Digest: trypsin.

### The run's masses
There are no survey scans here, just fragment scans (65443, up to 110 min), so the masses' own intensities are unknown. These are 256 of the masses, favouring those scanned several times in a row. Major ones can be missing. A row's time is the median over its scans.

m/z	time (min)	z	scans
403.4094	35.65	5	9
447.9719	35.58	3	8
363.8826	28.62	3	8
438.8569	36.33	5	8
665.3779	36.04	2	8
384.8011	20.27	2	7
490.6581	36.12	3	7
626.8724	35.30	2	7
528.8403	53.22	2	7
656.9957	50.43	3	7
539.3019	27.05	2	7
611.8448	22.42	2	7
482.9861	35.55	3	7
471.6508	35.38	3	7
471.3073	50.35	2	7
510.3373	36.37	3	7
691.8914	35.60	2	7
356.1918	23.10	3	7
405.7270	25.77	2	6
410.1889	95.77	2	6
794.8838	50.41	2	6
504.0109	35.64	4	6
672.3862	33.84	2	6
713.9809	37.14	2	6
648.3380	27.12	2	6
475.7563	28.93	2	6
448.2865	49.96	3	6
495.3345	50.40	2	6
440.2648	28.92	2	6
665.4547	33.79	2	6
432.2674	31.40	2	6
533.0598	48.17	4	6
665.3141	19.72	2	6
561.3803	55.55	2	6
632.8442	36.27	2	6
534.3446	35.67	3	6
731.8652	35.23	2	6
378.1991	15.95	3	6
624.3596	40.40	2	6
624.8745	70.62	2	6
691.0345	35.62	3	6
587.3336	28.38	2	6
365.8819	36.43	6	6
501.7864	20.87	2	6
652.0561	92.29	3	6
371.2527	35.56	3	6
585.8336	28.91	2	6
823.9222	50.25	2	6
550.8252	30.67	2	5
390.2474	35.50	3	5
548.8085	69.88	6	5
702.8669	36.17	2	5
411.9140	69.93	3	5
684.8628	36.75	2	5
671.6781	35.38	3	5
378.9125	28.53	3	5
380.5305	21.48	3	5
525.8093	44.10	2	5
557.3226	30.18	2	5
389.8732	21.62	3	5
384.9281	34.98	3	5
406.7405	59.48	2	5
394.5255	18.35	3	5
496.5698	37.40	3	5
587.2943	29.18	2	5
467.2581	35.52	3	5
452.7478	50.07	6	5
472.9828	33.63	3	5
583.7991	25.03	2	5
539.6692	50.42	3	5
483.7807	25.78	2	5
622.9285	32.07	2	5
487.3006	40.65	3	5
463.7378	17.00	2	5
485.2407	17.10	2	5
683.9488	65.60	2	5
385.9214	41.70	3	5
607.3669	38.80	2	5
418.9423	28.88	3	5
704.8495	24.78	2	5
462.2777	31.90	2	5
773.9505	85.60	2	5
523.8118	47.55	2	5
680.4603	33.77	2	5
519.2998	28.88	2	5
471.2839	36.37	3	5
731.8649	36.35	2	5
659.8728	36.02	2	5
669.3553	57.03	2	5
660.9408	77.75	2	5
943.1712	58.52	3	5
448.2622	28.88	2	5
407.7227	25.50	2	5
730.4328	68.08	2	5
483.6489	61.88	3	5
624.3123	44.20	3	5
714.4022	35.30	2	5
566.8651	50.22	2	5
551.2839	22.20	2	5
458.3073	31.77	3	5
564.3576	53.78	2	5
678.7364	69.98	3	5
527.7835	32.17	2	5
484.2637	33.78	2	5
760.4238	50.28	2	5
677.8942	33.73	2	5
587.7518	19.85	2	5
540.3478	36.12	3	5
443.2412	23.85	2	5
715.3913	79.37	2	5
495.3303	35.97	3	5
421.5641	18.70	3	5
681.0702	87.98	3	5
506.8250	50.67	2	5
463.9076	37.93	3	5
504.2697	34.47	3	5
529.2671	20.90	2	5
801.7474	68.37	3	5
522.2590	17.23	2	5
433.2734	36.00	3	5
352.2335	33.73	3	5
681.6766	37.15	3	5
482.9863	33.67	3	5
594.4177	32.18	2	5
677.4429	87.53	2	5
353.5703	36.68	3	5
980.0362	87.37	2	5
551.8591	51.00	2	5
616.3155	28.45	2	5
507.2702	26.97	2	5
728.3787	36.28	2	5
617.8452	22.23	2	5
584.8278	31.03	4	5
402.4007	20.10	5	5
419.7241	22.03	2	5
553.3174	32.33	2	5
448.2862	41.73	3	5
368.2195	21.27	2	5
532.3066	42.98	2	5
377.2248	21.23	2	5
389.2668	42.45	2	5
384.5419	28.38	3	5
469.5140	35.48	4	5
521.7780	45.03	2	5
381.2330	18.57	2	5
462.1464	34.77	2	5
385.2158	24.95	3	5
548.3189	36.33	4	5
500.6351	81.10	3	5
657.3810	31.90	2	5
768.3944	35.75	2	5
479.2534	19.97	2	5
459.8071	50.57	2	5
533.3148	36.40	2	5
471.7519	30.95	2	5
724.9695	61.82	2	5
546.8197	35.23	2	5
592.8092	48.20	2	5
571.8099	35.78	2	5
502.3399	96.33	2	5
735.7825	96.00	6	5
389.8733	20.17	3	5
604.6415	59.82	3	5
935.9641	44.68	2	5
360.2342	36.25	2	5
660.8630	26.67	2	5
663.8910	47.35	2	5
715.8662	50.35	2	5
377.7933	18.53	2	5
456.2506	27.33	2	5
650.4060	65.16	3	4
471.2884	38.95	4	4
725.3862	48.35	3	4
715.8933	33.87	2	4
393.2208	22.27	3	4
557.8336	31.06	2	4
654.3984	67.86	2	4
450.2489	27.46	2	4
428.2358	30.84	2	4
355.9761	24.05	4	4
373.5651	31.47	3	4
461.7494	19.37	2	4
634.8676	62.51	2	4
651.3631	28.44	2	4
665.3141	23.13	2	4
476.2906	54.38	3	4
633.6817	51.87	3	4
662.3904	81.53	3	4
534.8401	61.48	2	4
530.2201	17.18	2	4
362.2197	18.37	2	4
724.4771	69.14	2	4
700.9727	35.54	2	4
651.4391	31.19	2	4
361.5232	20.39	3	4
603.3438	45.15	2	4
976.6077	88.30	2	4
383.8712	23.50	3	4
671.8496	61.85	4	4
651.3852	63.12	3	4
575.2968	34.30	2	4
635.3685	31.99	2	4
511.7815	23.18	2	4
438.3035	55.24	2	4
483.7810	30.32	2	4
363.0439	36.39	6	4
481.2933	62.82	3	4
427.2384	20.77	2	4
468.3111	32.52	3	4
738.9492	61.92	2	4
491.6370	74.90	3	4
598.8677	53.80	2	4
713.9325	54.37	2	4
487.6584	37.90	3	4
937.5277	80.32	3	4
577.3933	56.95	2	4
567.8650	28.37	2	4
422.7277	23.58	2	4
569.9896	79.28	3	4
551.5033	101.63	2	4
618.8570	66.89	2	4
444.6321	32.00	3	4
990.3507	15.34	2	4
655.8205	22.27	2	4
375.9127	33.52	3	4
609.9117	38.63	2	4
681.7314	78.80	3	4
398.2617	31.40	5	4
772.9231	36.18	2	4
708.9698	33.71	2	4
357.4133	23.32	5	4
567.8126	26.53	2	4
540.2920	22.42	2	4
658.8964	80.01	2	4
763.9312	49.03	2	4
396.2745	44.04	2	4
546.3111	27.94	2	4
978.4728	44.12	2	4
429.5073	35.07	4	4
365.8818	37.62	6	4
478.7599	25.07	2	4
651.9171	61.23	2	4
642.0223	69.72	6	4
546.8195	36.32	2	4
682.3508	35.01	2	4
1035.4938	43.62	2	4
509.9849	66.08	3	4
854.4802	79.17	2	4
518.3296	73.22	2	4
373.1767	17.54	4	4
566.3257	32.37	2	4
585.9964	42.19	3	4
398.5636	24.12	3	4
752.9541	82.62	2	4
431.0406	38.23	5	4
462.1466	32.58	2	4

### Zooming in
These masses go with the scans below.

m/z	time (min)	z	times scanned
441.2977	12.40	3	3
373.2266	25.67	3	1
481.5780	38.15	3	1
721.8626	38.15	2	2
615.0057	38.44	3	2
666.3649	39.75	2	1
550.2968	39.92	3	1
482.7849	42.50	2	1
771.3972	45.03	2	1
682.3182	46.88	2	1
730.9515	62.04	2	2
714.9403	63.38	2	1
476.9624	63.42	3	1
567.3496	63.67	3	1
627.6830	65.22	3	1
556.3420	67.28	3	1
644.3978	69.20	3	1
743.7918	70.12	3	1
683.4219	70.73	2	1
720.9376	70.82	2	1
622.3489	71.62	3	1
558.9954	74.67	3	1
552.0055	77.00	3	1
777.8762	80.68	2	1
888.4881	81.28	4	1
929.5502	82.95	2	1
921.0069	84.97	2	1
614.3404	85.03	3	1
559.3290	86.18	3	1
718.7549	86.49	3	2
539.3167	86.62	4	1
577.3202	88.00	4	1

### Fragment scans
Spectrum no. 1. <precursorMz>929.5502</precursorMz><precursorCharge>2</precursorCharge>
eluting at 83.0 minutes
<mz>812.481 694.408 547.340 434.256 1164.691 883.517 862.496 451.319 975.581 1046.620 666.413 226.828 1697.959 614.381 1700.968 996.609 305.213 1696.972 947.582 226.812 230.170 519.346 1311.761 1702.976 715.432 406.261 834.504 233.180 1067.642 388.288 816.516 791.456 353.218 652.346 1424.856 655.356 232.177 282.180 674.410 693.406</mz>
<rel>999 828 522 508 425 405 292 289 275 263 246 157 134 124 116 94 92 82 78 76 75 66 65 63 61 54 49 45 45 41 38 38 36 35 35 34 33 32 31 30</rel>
Possible sequences:
- [TMTpro]-ELFPAIAPTYK[TMTpro]	confident, 99%
Peak annotations:
internal-PAI	282.18
tag ion	305.21
internal-PAIA	353.22
a_1	406.26
b_1	434.26
y_1	451.32
a_2	519.35
b_2	547.34
y_2	614.38
a_3	666.41
b_3	694.41
y_3	715.43
b_4	791.46
y_4	812.48
a_5	834.50
b_5	862.50
y_5	883.52
a_6	947.58
b_6	975.58
y_6	996.61
b_7	1046.62
y_7	1067.64
y_8	1164.69
y_9	1311.76
y_10	1424.86

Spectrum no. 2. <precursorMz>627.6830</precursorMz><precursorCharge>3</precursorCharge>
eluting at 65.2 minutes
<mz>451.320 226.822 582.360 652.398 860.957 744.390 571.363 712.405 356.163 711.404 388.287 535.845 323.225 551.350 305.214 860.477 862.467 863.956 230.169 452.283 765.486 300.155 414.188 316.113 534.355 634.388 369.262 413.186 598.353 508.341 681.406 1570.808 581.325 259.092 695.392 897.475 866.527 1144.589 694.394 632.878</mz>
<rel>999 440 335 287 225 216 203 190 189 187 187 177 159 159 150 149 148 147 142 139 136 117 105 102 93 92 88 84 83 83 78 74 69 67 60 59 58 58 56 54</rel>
Possible sequences:
- [TMTpro]-FVTLTSSNEM[Oxidation]K[TMTpro]	confident, 99%
Peak annotations:
tag ion	305.21
y_1	451.32
b_1	452.28
y_2-CH4SO	534.36
b_2	551.35
y_2-NH3	581.33
y_2	598.35
b_3-H2O	634.39
b_3	652.40
b_4	765.49
b_5	866.53

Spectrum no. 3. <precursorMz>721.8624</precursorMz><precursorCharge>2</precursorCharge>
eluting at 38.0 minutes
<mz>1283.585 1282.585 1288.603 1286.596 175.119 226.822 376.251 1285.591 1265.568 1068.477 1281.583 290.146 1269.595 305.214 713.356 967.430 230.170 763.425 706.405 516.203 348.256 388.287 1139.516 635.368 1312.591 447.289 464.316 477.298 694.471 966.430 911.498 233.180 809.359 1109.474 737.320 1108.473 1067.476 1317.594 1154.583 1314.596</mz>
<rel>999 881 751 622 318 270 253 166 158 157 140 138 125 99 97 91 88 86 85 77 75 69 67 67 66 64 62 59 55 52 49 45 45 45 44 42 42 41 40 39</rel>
Possible sequences:
- [TMTpro]-ATGTAGFNEDR	confident, 99%
Peak annotations:
y_1	175.12
y_2	290.15
tag ion	305.21
a_1	348.26
b_1	376.25
b_2	477.30
y_4-NH3	516.20
b_4	635.37
b_5	706.41
precursor-NH3++	713.36
y_6	737.32
b_6	763.43
y_9	966.43
y_10	1067.48

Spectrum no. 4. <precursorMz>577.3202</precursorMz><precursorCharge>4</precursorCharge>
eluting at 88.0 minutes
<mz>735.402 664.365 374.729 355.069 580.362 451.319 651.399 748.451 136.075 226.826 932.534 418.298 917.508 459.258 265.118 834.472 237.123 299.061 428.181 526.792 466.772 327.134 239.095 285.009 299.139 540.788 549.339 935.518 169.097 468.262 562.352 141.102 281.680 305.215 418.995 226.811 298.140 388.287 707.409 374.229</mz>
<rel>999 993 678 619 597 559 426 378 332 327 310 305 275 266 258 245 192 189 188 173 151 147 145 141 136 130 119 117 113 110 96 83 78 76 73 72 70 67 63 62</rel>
Possible sequences:
- [TMTpro]-LMDAVTYYLPSPAEK[TMTpro]	confident, 99%
Peak annotations:
Y immonium	136.08
internal-PA-CO	141.10
internal-PA	169.10
internal-TY-CO	237.12
internal-TY	265.12
y_2-H2O++	281.68
internal-PAE	298.14
internal-YY-CO	299.14
tag ion	305.22
internal-YY	327.13
y_4++	374.73
b_1	418.30
internal-TYY	428.18
y_1	451.32
y_6++	466.77
b_2	549.34
y_2-H2O	562.35
y_2	580.36
y_3	651.40
b_3	664.37
a_4	707.41
b_4	735.40
y_4	748.45
b_5	834.47
b_6-H2O	917.51
y_6	932.53
b_6	935.52

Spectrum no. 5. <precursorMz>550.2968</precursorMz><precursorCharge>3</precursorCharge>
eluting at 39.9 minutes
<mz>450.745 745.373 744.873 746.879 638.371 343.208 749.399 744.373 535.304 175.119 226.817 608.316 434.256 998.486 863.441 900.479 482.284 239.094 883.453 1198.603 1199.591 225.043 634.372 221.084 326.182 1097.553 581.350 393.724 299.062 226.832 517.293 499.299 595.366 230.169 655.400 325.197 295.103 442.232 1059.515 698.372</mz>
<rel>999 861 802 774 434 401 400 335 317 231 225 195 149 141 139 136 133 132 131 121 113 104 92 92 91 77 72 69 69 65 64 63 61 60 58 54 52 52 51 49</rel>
Possible sequences:
- [TMTpro]-ETVDNMGVRPAR	confident, 99%
Peak annotations:
y_1	175.12
y_3-H2O	325.20
y_3-NH3	326.18
y_3	343.21
y_7++	393.72
b_1	434.26
y_8-NH3++	442.23
y_8++	450.75
y_4-NH3	482.28
b_2-H2O	517.29
b_2	535.30
y_5-NH3	581.35
y_11++	608.32
b_3	634.37
y_6-NH3	638.37
y_6	655.40
b_4	749.40
b_5	863.44
y_8-NH3	883.45
y_8	900.48
y_9-NH3	998.49
y_10-NH3	1097.55
y_11-NH3	1198.60

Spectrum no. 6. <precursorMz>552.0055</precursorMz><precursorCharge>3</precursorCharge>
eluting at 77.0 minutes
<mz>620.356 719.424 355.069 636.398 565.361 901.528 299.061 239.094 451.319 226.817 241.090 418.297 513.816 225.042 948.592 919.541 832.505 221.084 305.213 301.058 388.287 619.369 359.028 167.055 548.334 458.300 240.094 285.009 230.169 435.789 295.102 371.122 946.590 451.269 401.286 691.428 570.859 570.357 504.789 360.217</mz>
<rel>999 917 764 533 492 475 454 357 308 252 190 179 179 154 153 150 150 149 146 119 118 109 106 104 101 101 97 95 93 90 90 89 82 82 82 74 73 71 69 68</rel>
Possible sequences:
- [TMTpro]-LSDVLSVANK[TMTpro]	confident, 99%
Peak annotations:
tag ion	305.21
b_1	418.30
y_1	451.32
y_2-NH3	548.33
y_2	565.36
y_3-NH3	619.37
b_3	620.36
y_3	636.40
a_4	691.43
b_4	719.42
b_5	832.51
b_6-H2O	901.53
b_6	919.54

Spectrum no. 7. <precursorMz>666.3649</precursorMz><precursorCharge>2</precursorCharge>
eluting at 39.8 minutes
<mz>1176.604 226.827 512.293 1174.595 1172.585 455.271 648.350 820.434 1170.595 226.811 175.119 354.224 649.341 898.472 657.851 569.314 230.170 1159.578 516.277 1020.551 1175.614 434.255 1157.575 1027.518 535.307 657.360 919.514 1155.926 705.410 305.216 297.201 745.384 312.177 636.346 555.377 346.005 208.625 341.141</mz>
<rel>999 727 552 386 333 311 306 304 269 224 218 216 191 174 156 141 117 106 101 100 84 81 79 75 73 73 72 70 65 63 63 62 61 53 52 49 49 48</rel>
Possible sequences:
- [TMTpro]-ETLGDVTHR	confident, 99%
Peak annotations:
y_1	175.12
tag ion	305.22
y_2	312.18
b_1	434.26
y_4	512.29
b_2	535.31
precursor-H2O++	657.36
precursor-NH3++	657.85
b_4	705.41
b_5	820.43
y_8	898.47
b_6	919.51
b_7	1020.55

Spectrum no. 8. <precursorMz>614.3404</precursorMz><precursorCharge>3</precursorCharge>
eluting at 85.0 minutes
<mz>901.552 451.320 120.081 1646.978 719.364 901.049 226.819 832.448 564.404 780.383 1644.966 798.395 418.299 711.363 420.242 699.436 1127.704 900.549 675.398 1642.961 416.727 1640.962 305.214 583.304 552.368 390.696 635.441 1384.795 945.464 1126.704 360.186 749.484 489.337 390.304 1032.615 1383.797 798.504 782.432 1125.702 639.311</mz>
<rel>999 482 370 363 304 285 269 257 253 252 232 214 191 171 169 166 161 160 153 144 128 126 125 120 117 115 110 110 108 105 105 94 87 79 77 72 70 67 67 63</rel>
Possible sequences:
- [TMTpro]-DYQSFFNALK[TMTpro]	confident, 99%
Peak annotations:
F immonium	120.08
tag ion	305.21
b_1	420.24
y_1	451.32
y_2	564.40
b_2	583.30
y_3	635.44
b_3	711.36
y_4	749.48
b_4-H2O	780.38
b_4	798.40
b_5	945.46
Looks chimeric with: [TMTpro]-ADGNGLLVVFTK[TMTpro]/3 at m/z 614.70, with y_2 552.37, y_3 699.44, b_5 719.36, y_4 798.50, b_6 832.45

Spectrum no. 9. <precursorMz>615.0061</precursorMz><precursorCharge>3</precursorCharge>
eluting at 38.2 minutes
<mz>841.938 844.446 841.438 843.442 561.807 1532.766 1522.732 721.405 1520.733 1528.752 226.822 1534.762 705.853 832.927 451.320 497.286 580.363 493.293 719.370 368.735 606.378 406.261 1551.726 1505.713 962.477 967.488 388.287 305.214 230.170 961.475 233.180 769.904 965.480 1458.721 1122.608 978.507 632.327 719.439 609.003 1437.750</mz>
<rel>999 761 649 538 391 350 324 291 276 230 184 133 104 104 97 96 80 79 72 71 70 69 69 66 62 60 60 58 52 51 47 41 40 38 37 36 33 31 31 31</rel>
Possible sequences:
- [TMTpro]-TSLDEQEREK[TMTpro]	confident, 99%
Peak annotations:
tag ion	305.21
y_3++	368.74
b_1	406.26
y_1	451.32
b_2	493.29
y_5++	497.29
y_6++	561.81
y_2	580.36
b_3	606.38
precursor-H2O+++	609.00
b_8++	632.33
y_3-NH3	719.44
b_4	721.41
b_6-NH3	961.48
b_6	978.51
y_6	1122.61
y_9	1437.75

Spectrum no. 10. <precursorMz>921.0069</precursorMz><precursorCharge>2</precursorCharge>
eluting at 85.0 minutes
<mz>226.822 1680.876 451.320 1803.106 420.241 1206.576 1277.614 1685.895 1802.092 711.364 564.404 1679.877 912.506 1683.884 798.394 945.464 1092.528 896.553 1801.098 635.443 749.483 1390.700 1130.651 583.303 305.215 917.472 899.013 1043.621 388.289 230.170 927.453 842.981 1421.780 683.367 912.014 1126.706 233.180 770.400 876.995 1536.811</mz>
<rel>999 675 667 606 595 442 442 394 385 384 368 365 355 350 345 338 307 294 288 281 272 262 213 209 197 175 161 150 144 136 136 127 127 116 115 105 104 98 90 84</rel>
Same neutral mass as scan 8, at another charge and at about the same time. The peaks in common include that scan's b_2, b_3, b_4, b_5, y_1, y_2, y_3 and y_4.
Possible sequences:
- [TMTpro]-DYQSFFNALK[TMTpro]	confident, 99%
Peak annotations:
tag ion	305.22
b_1	420.24
y_1	451.32
y_2	564.40
b_2	583.30
y_3	635.44
a_3	683.37
b_3	711.36
y_4	749.48
a_4	770.40
b_4	798.39
y_5	896.55
a_5	917.47
b_5-H2O	927.45
b_5	945.46
y_6	1043.62
b_6	1092.53
y_7	1130.65
b_7	1206.58
b_8	1277.61
b_9	1390.70
y_9	1421.78

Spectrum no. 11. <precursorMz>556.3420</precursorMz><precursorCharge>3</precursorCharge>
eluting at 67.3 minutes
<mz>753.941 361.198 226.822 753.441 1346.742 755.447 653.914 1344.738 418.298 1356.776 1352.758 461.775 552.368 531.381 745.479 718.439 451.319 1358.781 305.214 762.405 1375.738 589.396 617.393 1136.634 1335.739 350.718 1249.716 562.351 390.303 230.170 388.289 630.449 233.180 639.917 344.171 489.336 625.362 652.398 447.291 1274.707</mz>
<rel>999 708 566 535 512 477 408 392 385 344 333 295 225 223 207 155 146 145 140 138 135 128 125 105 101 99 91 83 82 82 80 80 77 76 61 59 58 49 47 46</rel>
Possible sequences:
- [TMTpro]-LIVDK[TMTpro]EWR	confident, 99%
Peak annotations:
tag ion	305.21
y_2-NH3	344.17
y_2	361.20
a_1	390.30
b_1	418.30
y_4++	461.78
b_2	531.38
b_5++	589.40
y_7++	625.36
b_3	630.45
b_6++	653.91
b_4	745.48
y_6	1136.63
y_7	1249.72

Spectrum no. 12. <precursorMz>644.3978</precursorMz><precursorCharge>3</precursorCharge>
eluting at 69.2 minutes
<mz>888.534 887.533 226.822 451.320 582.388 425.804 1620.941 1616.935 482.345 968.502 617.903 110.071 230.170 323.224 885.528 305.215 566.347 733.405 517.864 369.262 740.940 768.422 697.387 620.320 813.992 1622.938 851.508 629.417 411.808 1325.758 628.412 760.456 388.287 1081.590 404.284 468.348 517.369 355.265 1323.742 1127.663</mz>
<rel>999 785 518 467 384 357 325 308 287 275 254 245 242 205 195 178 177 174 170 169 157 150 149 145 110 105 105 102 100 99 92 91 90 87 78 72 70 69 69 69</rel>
Possible sequences:
- [TMTpro]-K[TMTpro]LIAEAMDK[TMTpro]	confident, 99%
Peak annotations:
tag ion	305.22
b_1++	369.26
b_2++	425.80
y_1	451.32
b_3++	482.35
b_4++	517.86
y_2	566.35
b_5++	582.39
b_6++	617.90
y_3	697.39
b_8++	740.94
y_4	768.42
y_6	968.50
y_7	1081.59

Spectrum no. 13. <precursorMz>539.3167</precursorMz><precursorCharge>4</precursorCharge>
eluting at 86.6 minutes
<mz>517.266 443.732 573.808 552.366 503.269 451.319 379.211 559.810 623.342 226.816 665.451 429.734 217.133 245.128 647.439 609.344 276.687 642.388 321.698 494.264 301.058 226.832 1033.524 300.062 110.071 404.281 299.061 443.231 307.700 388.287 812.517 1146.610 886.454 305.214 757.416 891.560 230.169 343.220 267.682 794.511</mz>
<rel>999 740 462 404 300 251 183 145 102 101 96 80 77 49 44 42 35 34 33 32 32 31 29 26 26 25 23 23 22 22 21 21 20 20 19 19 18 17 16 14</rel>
Possible sequences:
- [TMTpro]-VTHDEFLVPFLTK[TMTpro]	confident, 99%
Peak annotations:
H immonium	110.07
internal-PF-CO	217.13
internal-PF	245.13
y_2-H2O++	267.68
y_2++	276.69
tag ion	305.21
b_3++	321.70
b_4++	379.21
b_1	404.28
b_5++	443.73
y_1	451.32
b_6++	517.27
y_2	552.37
b_7++	573.81
b_8++	623.34
b_3	642.39
y_3-H2O	647.44
y_3	665.45
b_4	757.42
y_4-H2O	794.51
y_4	812.52
b_5	886.45
y_5-H2O	891.56
b_6	1033.52
b_7	1146.61

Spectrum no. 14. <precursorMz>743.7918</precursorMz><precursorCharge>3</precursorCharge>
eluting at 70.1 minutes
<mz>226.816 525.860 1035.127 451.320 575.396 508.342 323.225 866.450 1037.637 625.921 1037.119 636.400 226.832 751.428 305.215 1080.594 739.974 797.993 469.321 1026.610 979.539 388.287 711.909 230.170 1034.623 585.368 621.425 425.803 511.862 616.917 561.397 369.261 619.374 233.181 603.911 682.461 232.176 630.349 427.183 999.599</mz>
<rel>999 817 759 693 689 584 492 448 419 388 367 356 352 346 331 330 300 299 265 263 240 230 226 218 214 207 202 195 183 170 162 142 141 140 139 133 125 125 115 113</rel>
Possible sequences:
- [TMTpro]-K[TMTpro]ISLVTLDDQGK[TMTpro]	confident, 99%
Peak annotations:
tag ion	305.22
b_1++	369.26
b_2++	425.80
y_1	451.32
b_3++	469.32
y_2	508.34
b_4++	525.86
b_5++	575.40
b_6-H2O++	616.92
y_3-NH3	619.37
b_6++	625.92
y_3	636.40
b_7++	682.46
b_8++	739.97
y_4	751.43
y_5	866.45
y_6	979.54
y_7	1080.59

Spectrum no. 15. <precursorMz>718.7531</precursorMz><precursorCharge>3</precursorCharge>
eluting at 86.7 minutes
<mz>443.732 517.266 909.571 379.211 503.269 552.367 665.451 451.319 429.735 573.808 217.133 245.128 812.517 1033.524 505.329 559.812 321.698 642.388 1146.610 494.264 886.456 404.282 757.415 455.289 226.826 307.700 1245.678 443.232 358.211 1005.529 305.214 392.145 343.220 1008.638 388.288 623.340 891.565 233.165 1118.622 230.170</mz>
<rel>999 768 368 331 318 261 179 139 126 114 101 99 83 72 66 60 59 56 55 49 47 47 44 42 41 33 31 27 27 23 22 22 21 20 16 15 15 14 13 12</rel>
Same neutral mass as scan 13, at another charge and at about the same time. Recurring here: that scan's b_6++, b_7, b_7++, b_8++, y_1, y_2, y_3 and y_4.
Possible sequences:
- [TMTpro]-VTHDEFLVPFLTK[TMTpro]	confident, 99%
Peak annotations:
internal-PF-CO	217.13
internal-PF	245.13
tag ion	305.21
b_3++	321.70
internal-PFL	358.21
b_4++	379.21
internal-DEF	392.15
b_1	404.28
b_5++	443.73
y_1	451.32
y_5++	455.29
b_2	505.33
b_6++	517.27
y_2	552.37
b_7++	573.81
b_8++	623.34
b_3	642.39
y_3	665.45
b_4	757.42
y_4	812.52
b_5	886.46
y_5-H2O	891.57
y_5	909.57
a_6	1005.53
y_6	1008.64
b_6	1033.52
b_7	1146.61
b_8	1245.68

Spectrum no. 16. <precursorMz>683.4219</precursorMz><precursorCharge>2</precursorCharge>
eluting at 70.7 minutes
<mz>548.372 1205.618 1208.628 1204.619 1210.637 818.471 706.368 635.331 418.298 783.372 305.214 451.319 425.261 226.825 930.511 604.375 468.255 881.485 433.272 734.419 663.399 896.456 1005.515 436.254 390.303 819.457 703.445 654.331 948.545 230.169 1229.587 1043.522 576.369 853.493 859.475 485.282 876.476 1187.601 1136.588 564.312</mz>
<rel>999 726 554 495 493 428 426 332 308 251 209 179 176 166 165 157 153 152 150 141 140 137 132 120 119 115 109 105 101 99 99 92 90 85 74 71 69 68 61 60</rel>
Possible sequences: none found
A peptide near this m/z would explain some peaks: [TMTpro]-QSDALGEFIENDHLR/3 at m/z 683.35, with y_3 425.26, b_3 635.33, y_5 654.33, b_4 706.37, y_6 783.37, b_5 819.46, b_6 876.48, y_7 896.46, b_7 1005.52, y_8 1043.52, y_10 1229.59

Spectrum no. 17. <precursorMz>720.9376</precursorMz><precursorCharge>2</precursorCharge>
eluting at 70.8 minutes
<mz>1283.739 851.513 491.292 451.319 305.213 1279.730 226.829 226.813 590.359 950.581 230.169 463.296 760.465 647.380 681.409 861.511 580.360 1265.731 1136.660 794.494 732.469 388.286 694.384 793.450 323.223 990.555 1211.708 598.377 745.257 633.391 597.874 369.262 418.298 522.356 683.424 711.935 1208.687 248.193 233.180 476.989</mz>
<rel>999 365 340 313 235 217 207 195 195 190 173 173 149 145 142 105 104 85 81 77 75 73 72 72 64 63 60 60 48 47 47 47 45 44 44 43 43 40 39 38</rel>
Possible sequences:
- [TMTpro]-WVGLTEK[TMTpro]	confident, 99%
Peak annotations:
tag ion	305.21
y_1	451.32
a_1	463.30
b_1	491.29
y_2	580.36
b_2	590.36
b_3	647.38
y_3	681.41
precursor-H2O++	711.94
a_4	732.47
b_4	760.47
y_4	794.49
y_5	851.51
b_5	861.51
y_6	950.58
b_6	990.56

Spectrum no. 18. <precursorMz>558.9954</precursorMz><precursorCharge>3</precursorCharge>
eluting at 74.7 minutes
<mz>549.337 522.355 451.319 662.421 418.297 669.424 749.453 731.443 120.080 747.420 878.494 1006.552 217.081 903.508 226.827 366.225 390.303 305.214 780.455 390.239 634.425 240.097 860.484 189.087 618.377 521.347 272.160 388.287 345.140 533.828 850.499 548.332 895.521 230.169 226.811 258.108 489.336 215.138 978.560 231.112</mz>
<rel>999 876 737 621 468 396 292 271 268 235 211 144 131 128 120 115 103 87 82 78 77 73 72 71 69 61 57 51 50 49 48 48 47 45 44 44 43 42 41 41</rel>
Possible sequences:
- [TMTpro]-IMISEQFAK[TMTpro]	confident, 99%
Peak annotations:
F immonium	120.08
internal-SE-CO	189.09
internal-SE	217.08
internal-EQ-H2O	240.10
internal-EQ	258.11
tag ion	305.21
internal-SEQ	345.14
a_1	390.30
b_1	418.30
y_1	451.32
a_2	521.35
y_2	522.36
b_2	549.34
a_3	634.43
b_3	662.42
y_3	669.42
b_4-H2O	731.44
b_4	749.45
y_4-NH3	780.46
a_5	850.50
b_5-H2O	860.48
b_5	878.49
a_6	978.56
b_6	1006.55

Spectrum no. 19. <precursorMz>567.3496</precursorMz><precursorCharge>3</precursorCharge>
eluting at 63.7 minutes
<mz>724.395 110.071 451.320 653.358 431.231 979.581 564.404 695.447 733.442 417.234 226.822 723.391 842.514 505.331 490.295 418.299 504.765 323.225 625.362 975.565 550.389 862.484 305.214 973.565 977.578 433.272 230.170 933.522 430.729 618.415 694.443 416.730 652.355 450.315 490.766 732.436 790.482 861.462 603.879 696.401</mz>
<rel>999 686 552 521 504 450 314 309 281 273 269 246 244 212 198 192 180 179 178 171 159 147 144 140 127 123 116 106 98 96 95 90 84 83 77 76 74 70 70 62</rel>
Possible sequences: no confident match

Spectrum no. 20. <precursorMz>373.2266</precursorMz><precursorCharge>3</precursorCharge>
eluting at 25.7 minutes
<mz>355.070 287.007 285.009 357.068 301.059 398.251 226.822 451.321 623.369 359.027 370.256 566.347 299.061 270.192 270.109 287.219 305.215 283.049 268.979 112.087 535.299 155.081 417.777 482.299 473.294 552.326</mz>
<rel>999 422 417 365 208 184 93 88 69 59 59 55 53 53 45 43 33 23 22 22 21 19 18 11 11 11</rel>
Possible sequences:
- RIQPGDK[TMTpro]	confident, 99%
Peak annotations:
R-NH3 immonium	112.09
b_2	270.19
tag ion	305.22
a_3	370.26
b_3	398.25
y_1	451.32
b_5-NH3	535.30
b_5	552.33
y_2	566.35
y_3	623.37

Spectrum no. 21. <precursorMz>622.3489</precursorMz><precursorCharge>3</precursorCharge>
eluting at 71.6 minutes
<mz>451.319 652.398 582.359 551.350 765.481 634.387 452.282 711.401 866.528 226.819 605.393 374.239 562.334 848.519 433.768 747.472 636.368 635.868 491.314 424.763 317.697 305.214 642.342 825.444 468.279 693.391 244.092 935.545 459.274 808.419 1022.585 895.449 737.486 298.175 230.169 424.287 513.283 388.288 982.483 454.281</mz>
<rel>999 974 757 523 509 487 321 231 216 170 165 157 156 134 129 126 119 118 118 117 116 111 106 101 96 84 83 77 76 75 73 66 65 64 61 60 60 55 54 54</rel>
Compared with scan 2, the neutral mass is about 16.00 Da lighter. Recurring here: that scan's b_1, b_2, b_3, b_4, b_5 and y_1. Shifted by that mass: scan 2's y_2 to 582.36.
Possible sequences:
- [TMTpro]-FVTLTSSNEMK[TMTpro]	confident, 99%
Peak annotations:
internal-NE	244.09
tag ion	305.21
a_1	424.29
y_1	451.32
b_1	452.28
b_2	551.35
y_2	582.36
b_3-H2O	634.39
b_3	652.40
y_3-H2O	693.39
y_3	711.40
a_4	737.49
b_4-H2O	747.47
b_4	765.48
y_4-NH3	808.42
y_4	825.44
b_5-H2O	848.52
b_5	866.53
y_5-NH3	895.45
b_6-H2O	935.55
y_6-NH3	982.48
b_7-H2O	1022.59

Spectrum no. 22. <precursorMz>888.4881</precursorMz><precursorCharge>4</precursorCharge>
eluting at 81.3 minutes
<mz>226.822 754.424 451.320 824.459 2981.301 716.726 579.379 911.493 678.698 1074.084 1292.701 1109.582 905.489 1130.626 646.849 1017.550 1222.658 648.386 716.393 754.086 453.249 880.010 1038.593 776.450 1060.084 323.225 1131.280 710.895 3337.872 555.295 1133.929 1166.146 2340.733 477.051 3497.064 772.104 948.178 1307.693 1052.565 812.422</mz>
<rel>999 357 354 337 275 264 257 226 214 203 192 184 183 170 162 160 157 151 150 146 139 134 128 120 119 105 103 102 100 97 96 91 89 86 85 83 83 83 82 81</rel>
Possible sequences: not identified

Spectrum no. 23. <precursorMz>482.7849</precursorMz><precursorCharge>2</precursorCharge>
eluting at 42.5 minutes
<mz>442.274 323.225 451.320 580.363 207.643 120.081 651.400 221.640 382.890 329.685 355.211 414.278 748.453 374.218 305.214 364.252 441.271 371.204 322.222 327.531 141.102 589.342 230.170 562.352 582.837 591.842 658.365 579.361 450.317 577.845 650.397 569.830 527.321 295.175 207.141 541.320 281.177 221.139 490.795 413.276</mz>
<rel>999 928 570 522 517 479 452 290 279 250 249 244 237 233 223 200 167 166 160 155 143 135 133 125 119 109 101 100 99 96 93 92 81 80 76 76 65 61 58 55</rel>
Possible sequences: unassigned

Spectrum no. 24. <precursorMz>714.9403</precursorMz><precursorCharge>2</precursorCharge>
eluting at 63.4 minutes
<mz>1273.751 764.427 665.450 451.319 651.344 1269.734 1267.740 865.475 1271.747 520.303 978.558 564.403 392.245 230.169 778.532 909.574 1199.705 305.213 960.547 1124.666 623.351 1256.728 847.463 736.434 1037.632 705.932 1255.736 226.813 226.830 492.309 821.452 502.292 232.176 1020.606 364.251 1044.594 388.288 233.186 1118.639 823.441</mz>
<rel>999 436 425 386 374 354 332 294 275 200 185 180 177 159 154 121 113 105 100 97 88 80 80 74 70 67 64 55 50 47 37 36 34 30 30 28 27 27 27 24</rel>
Possible sequences:
- [TMTpro]-SQMITLK[TMTpro]	confident, 99%
Peak annotations:
tag ion	305.21
a_1	364.25
b_1	392.25
y_1	451.32
a_2	492.31
b_2-H2O	502.29
b_2	520.30
y_2	564.40
a_3	623.35
b_3	651.34
y_3	665.45
precursor-H2O++	705.93
a_4	736.43
b_4	764.43
y_4	778.53
b_5-H2O	847.46
b_5	865.48
y_5	909.57
b_6-H2O	960.55
b_6	978.56
y_6-NH3	1020.61
y_6	1037.63

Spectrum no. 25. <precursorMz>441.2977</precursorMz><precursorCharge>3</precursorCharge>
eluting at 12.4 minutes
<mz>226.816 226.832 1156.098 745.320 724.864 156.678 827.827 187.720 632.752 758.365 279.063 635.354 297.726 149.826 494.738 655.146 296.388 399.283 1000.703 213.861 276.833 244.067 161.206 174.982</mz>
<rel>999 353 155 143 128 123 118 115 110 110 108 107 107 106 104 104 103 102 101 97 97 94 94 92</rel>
Possible sequences: no confident match

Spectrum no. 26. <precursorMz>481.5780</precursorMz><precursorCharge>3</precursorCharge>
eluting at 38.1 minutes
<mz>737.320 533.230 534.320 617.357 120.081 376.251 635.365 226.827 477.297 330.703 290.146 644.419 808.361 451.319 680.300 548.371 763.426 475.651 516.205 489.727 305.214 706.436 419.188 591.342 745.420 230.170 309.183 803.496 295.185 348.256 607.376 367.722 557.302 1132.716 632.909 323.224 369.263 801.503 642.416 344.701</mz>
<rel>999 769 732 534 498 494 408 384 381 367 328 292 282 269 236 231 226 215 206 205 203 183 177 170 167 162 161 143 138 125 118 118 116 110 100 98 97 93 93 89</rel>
Same neutral mass as scan 3, in a different charge state and at about the same time. Shared peaks include that scan's b_1, b_2, b_4, b_6, y_2 and y_6.
Possible sequences:
- [TMTpro]-ATGTAGFNEDR	confident, 99%
Peak annotations:
F immonium	120.08
y_2	290.15
tag ion	305.21
a_1	348.26
b_1	376.25
y_3	419.19
b_2	477.30
y_4-NH3	516.21
y_4	533.23
b_3	534.32
a_4	607.38
b_4-H2O	617.36
b_4	635.37
y_5	680.30
y_6	737.32
b_6-H2O	745.42
b_6	763.43
y_7	808.36

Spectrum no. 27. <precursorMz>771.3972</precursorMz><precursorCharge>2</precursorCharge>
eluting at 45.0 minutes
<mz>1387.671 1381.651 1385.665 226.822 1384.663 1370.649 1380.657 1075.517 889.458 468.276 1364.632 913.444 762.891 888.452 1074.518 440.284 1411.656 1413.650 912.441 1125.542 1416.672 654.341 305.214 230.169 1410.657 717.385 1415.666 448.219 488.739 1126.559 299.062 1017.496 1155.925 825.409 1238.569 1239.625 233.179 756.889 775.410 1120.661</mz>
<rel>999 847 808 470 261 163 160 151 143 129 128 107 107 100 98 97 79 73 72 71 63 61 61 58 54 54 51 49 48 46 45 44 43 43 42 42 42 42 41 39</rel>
Possible sequences:
- [TMTpro]-YGENGSVNLER	fairly confident, 90%
Peak annotations:
tag ion	305.21
a_1	440.28
b_1	468.28
b_3	654.34
y_6	717.39
precursor-NH3++	762.89
b_5	825.41
y_8	888.45
b_6	912.44
y_9	1017.50
y_10	1074.52
b_8	1125.54

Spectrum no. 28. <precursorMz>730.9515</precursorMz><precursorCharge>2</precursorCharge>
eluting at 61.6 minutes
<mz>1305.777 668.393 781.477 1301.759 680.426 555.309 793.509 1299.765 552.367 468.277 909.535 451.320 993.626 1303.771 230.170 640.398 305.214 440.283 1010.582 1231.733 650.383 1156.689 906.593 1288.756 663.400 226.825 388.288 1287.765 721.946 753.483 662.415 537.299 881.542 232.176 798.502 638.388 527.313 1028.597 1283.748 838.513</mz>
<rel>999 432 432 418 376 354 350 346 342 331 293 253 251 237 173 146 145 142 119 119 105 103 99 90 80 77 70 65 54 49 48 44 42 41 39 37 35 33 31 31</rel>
Possible sequences:
- [TMTpro]-YSIIQTK[TMTpro]	confident, 99%
Peak annotations:
tag ion	305.21
a_1	440.28
y_1	451.32
b_1	468.28
a_2	527.31
b_2-H2O	537.30
y_2	552.37
b_2	555.31
a_3	640.40
b_3-H2O	650.38
y_3-H2O	662.42
y_3-NH3	663.40
b_3	668.39
y_3	680.43
precursor-H2O++	721.95
a_4	753.48
b_4	781.48
y_4	793.51
a_5	881.54
y_5	906.59
b_5	909.54
y_6	993.63
b_6	1010.58

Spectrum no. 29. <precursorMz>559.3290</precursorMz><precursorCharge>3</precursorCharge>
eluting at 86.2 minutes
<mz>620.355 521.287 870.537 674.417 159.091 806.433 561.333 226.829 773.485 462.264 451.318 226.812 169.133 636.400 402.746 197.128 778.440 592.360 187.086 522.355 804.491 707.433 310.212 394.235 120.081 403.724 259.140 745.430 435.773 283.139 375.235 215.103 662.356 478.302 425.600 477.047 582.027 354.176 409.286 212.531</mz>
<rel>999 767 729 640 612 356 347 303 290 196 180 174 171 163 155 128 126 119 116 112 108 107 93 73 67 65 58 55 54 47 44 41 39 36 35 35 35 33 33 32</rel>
Possible sequences:
- [TMTpro]-TDVWPVLVSVTR	confident, 99%
Peak annotations:
W immonium	159.09
internal-PV-CO	169.13
internal-PV	197.13
internal-DV	215.10
y_2-NH3	259.14
internal-PVL	310.21
y_3	375.24
y_8++	435.77
y_4	462.26
b_2	521.29
y_5	561.33
a_3	592.36
b_3	620.36
y_6	674.42
y_7	773.49
a_4	778.44
b_4	806.43
y_8	870.54

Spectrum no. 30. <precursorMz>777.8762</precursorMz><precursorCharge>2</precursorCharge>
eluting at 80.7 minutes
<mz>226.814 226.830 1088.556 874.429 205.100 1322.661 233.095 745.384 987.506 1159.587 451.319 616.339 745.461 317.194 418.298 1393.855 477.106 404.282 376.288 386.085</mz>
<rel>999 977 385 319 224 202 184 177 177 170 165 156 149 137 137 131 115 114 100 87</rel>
Possible sequences: no peptide assigned

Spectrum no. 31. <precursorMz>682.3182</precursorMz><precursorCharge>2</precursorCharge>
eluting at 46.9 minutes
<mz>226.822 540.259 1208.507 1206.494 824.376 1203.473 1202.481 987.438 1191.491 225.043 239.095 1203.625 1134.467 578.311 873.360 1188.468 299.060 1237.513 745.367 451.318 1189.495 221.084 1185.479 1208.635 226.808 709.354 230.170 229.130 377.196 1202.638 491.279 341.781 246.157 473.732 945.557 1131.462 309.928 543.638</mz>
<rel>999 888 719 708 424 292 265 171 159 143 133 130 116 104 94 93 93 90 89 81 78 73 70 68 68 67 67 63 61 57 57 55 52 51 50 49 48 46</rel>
Possible sequences:
- [TMTpro]-GESMDYMAR	confident, 99%
Peak annotations:
y_2-NH3	229.13
y_2	246.16
y_3	377.20
b_2	491.28
y_4	540.26
b_3	578.31
b_4	709.35
b_5	824.38
y_7	873.36
b_6	987.44

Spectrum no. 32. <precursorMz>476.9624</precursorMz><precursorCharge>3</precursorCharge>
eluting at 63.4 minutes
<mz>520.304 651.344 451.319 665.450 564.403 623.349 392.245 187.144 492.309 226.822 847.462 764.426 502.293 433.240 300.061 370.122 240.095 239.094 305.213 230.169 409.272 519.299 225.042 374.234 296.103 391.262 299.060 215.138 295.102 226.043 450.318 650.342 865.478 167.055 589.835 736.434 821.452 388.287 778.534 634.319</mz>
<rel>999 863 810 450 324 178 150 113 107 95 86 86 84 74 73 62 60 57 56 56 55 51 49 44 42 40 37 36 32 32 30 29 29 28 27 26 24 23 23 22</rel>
Same neutral mass as scan 24, in a different charge state and at about the same time. The peaks in common include scan 24's b_2, b_3, b_4, b_5, y_1, y_2, y_3 and y_4.
Possible sequences:
- [TMTpro]-SQMITLK[TMTpro]	confident, 99%
Peak annotations:
internal-IT-CO	187.14
internal-IT	215.14
tag ion	305.21
b_1	392.25
y_1	451.32
a_2	492.31
b_2-H2O	502.29
b_2	520.30
y_2	564.40
a_3	623.35
b_3-NH3	634.32
b_3	651.34
y_3	665.45
a_4	736.43
b_4	764.43
y_4	778.53
b_5-H2O	847.46
b_5	865.48

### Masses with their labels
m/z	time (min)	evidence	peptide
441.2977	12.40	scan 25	unknown
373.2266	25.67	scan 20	RIQPGDK[TMTpro]
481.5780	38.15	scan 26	[TMTpro]-ATGTAGFNEDR
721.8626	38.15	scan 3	[TMTpro]-ATGTAGFNEDR
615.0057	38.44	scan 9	[TMTpro]-TSLDEQEREK[TMTpro]
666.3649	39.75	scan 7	[TMTpro]-ETLGDVTHR
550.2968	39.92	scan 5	[TMTpro]-ETVDNMGVRPAR
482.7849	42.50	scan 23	unknown
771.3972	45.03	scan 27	[TMTpro]-YGENGSVNLER
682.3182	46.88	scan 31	[TMTpro]-GESMDYMAR
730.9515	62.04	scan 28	[TMTpro]-YSIIQTK[TMTpro]
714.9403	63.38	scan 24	[TMTpro]-SQMITLK[TMTpro]
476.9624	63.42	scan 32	[TMTpro]-SQMITLK[TMTpro]
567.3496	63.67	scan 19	unknown
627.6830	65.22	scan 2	[TMTpro]-FVTLTSSNEM[Oxidation]K[TMTpro]
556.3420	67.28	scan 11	[TMTpro]-LIVDK[TMTpro]EWR
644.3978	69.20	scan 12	[TMTpro]-K[TMTpro]LIAEAMDK[TMTpro]
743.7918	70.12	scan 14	[TMTpro]-K[TMTpro]ISLVTLDDQGK[TMTpro]
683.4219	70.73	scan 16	unknown
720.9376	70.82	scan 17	[TMTpro]-WVGLTEK[TMTpro]
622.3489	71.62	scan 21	[TMTpro]-FVTLTSSNEMK[TMTpro]
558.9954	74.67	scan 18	[TMTpro]-IMISEQFAK[TMTpro]
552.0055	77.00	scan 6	[TMTpro]-LSDVLSVANK[TMTpro]
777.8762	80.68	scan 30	unknown
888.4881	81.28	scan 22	unknown
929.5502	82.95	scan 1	[TMTpro]-ELFPAIAPTYK[TMTpro]
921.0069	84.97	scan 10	[TMTpro]-DYQSFFNALK[TMTpro]
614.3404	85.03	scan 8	[TMTpro]-DYQSFFNALK[TMTpro]
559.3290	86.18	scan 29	[TMTpro]-TDVWPVLVSVTR
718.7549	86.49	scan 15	[TMTpro]-VTHDEFLVPFLTK[TMTpro]
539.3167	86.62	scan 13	[TMTpro]-VTHDEFLVPFLTK[TMTpro]
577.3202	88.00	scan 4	[TMTpro]-LMDAVTYYLPSPAEK[TMTpro]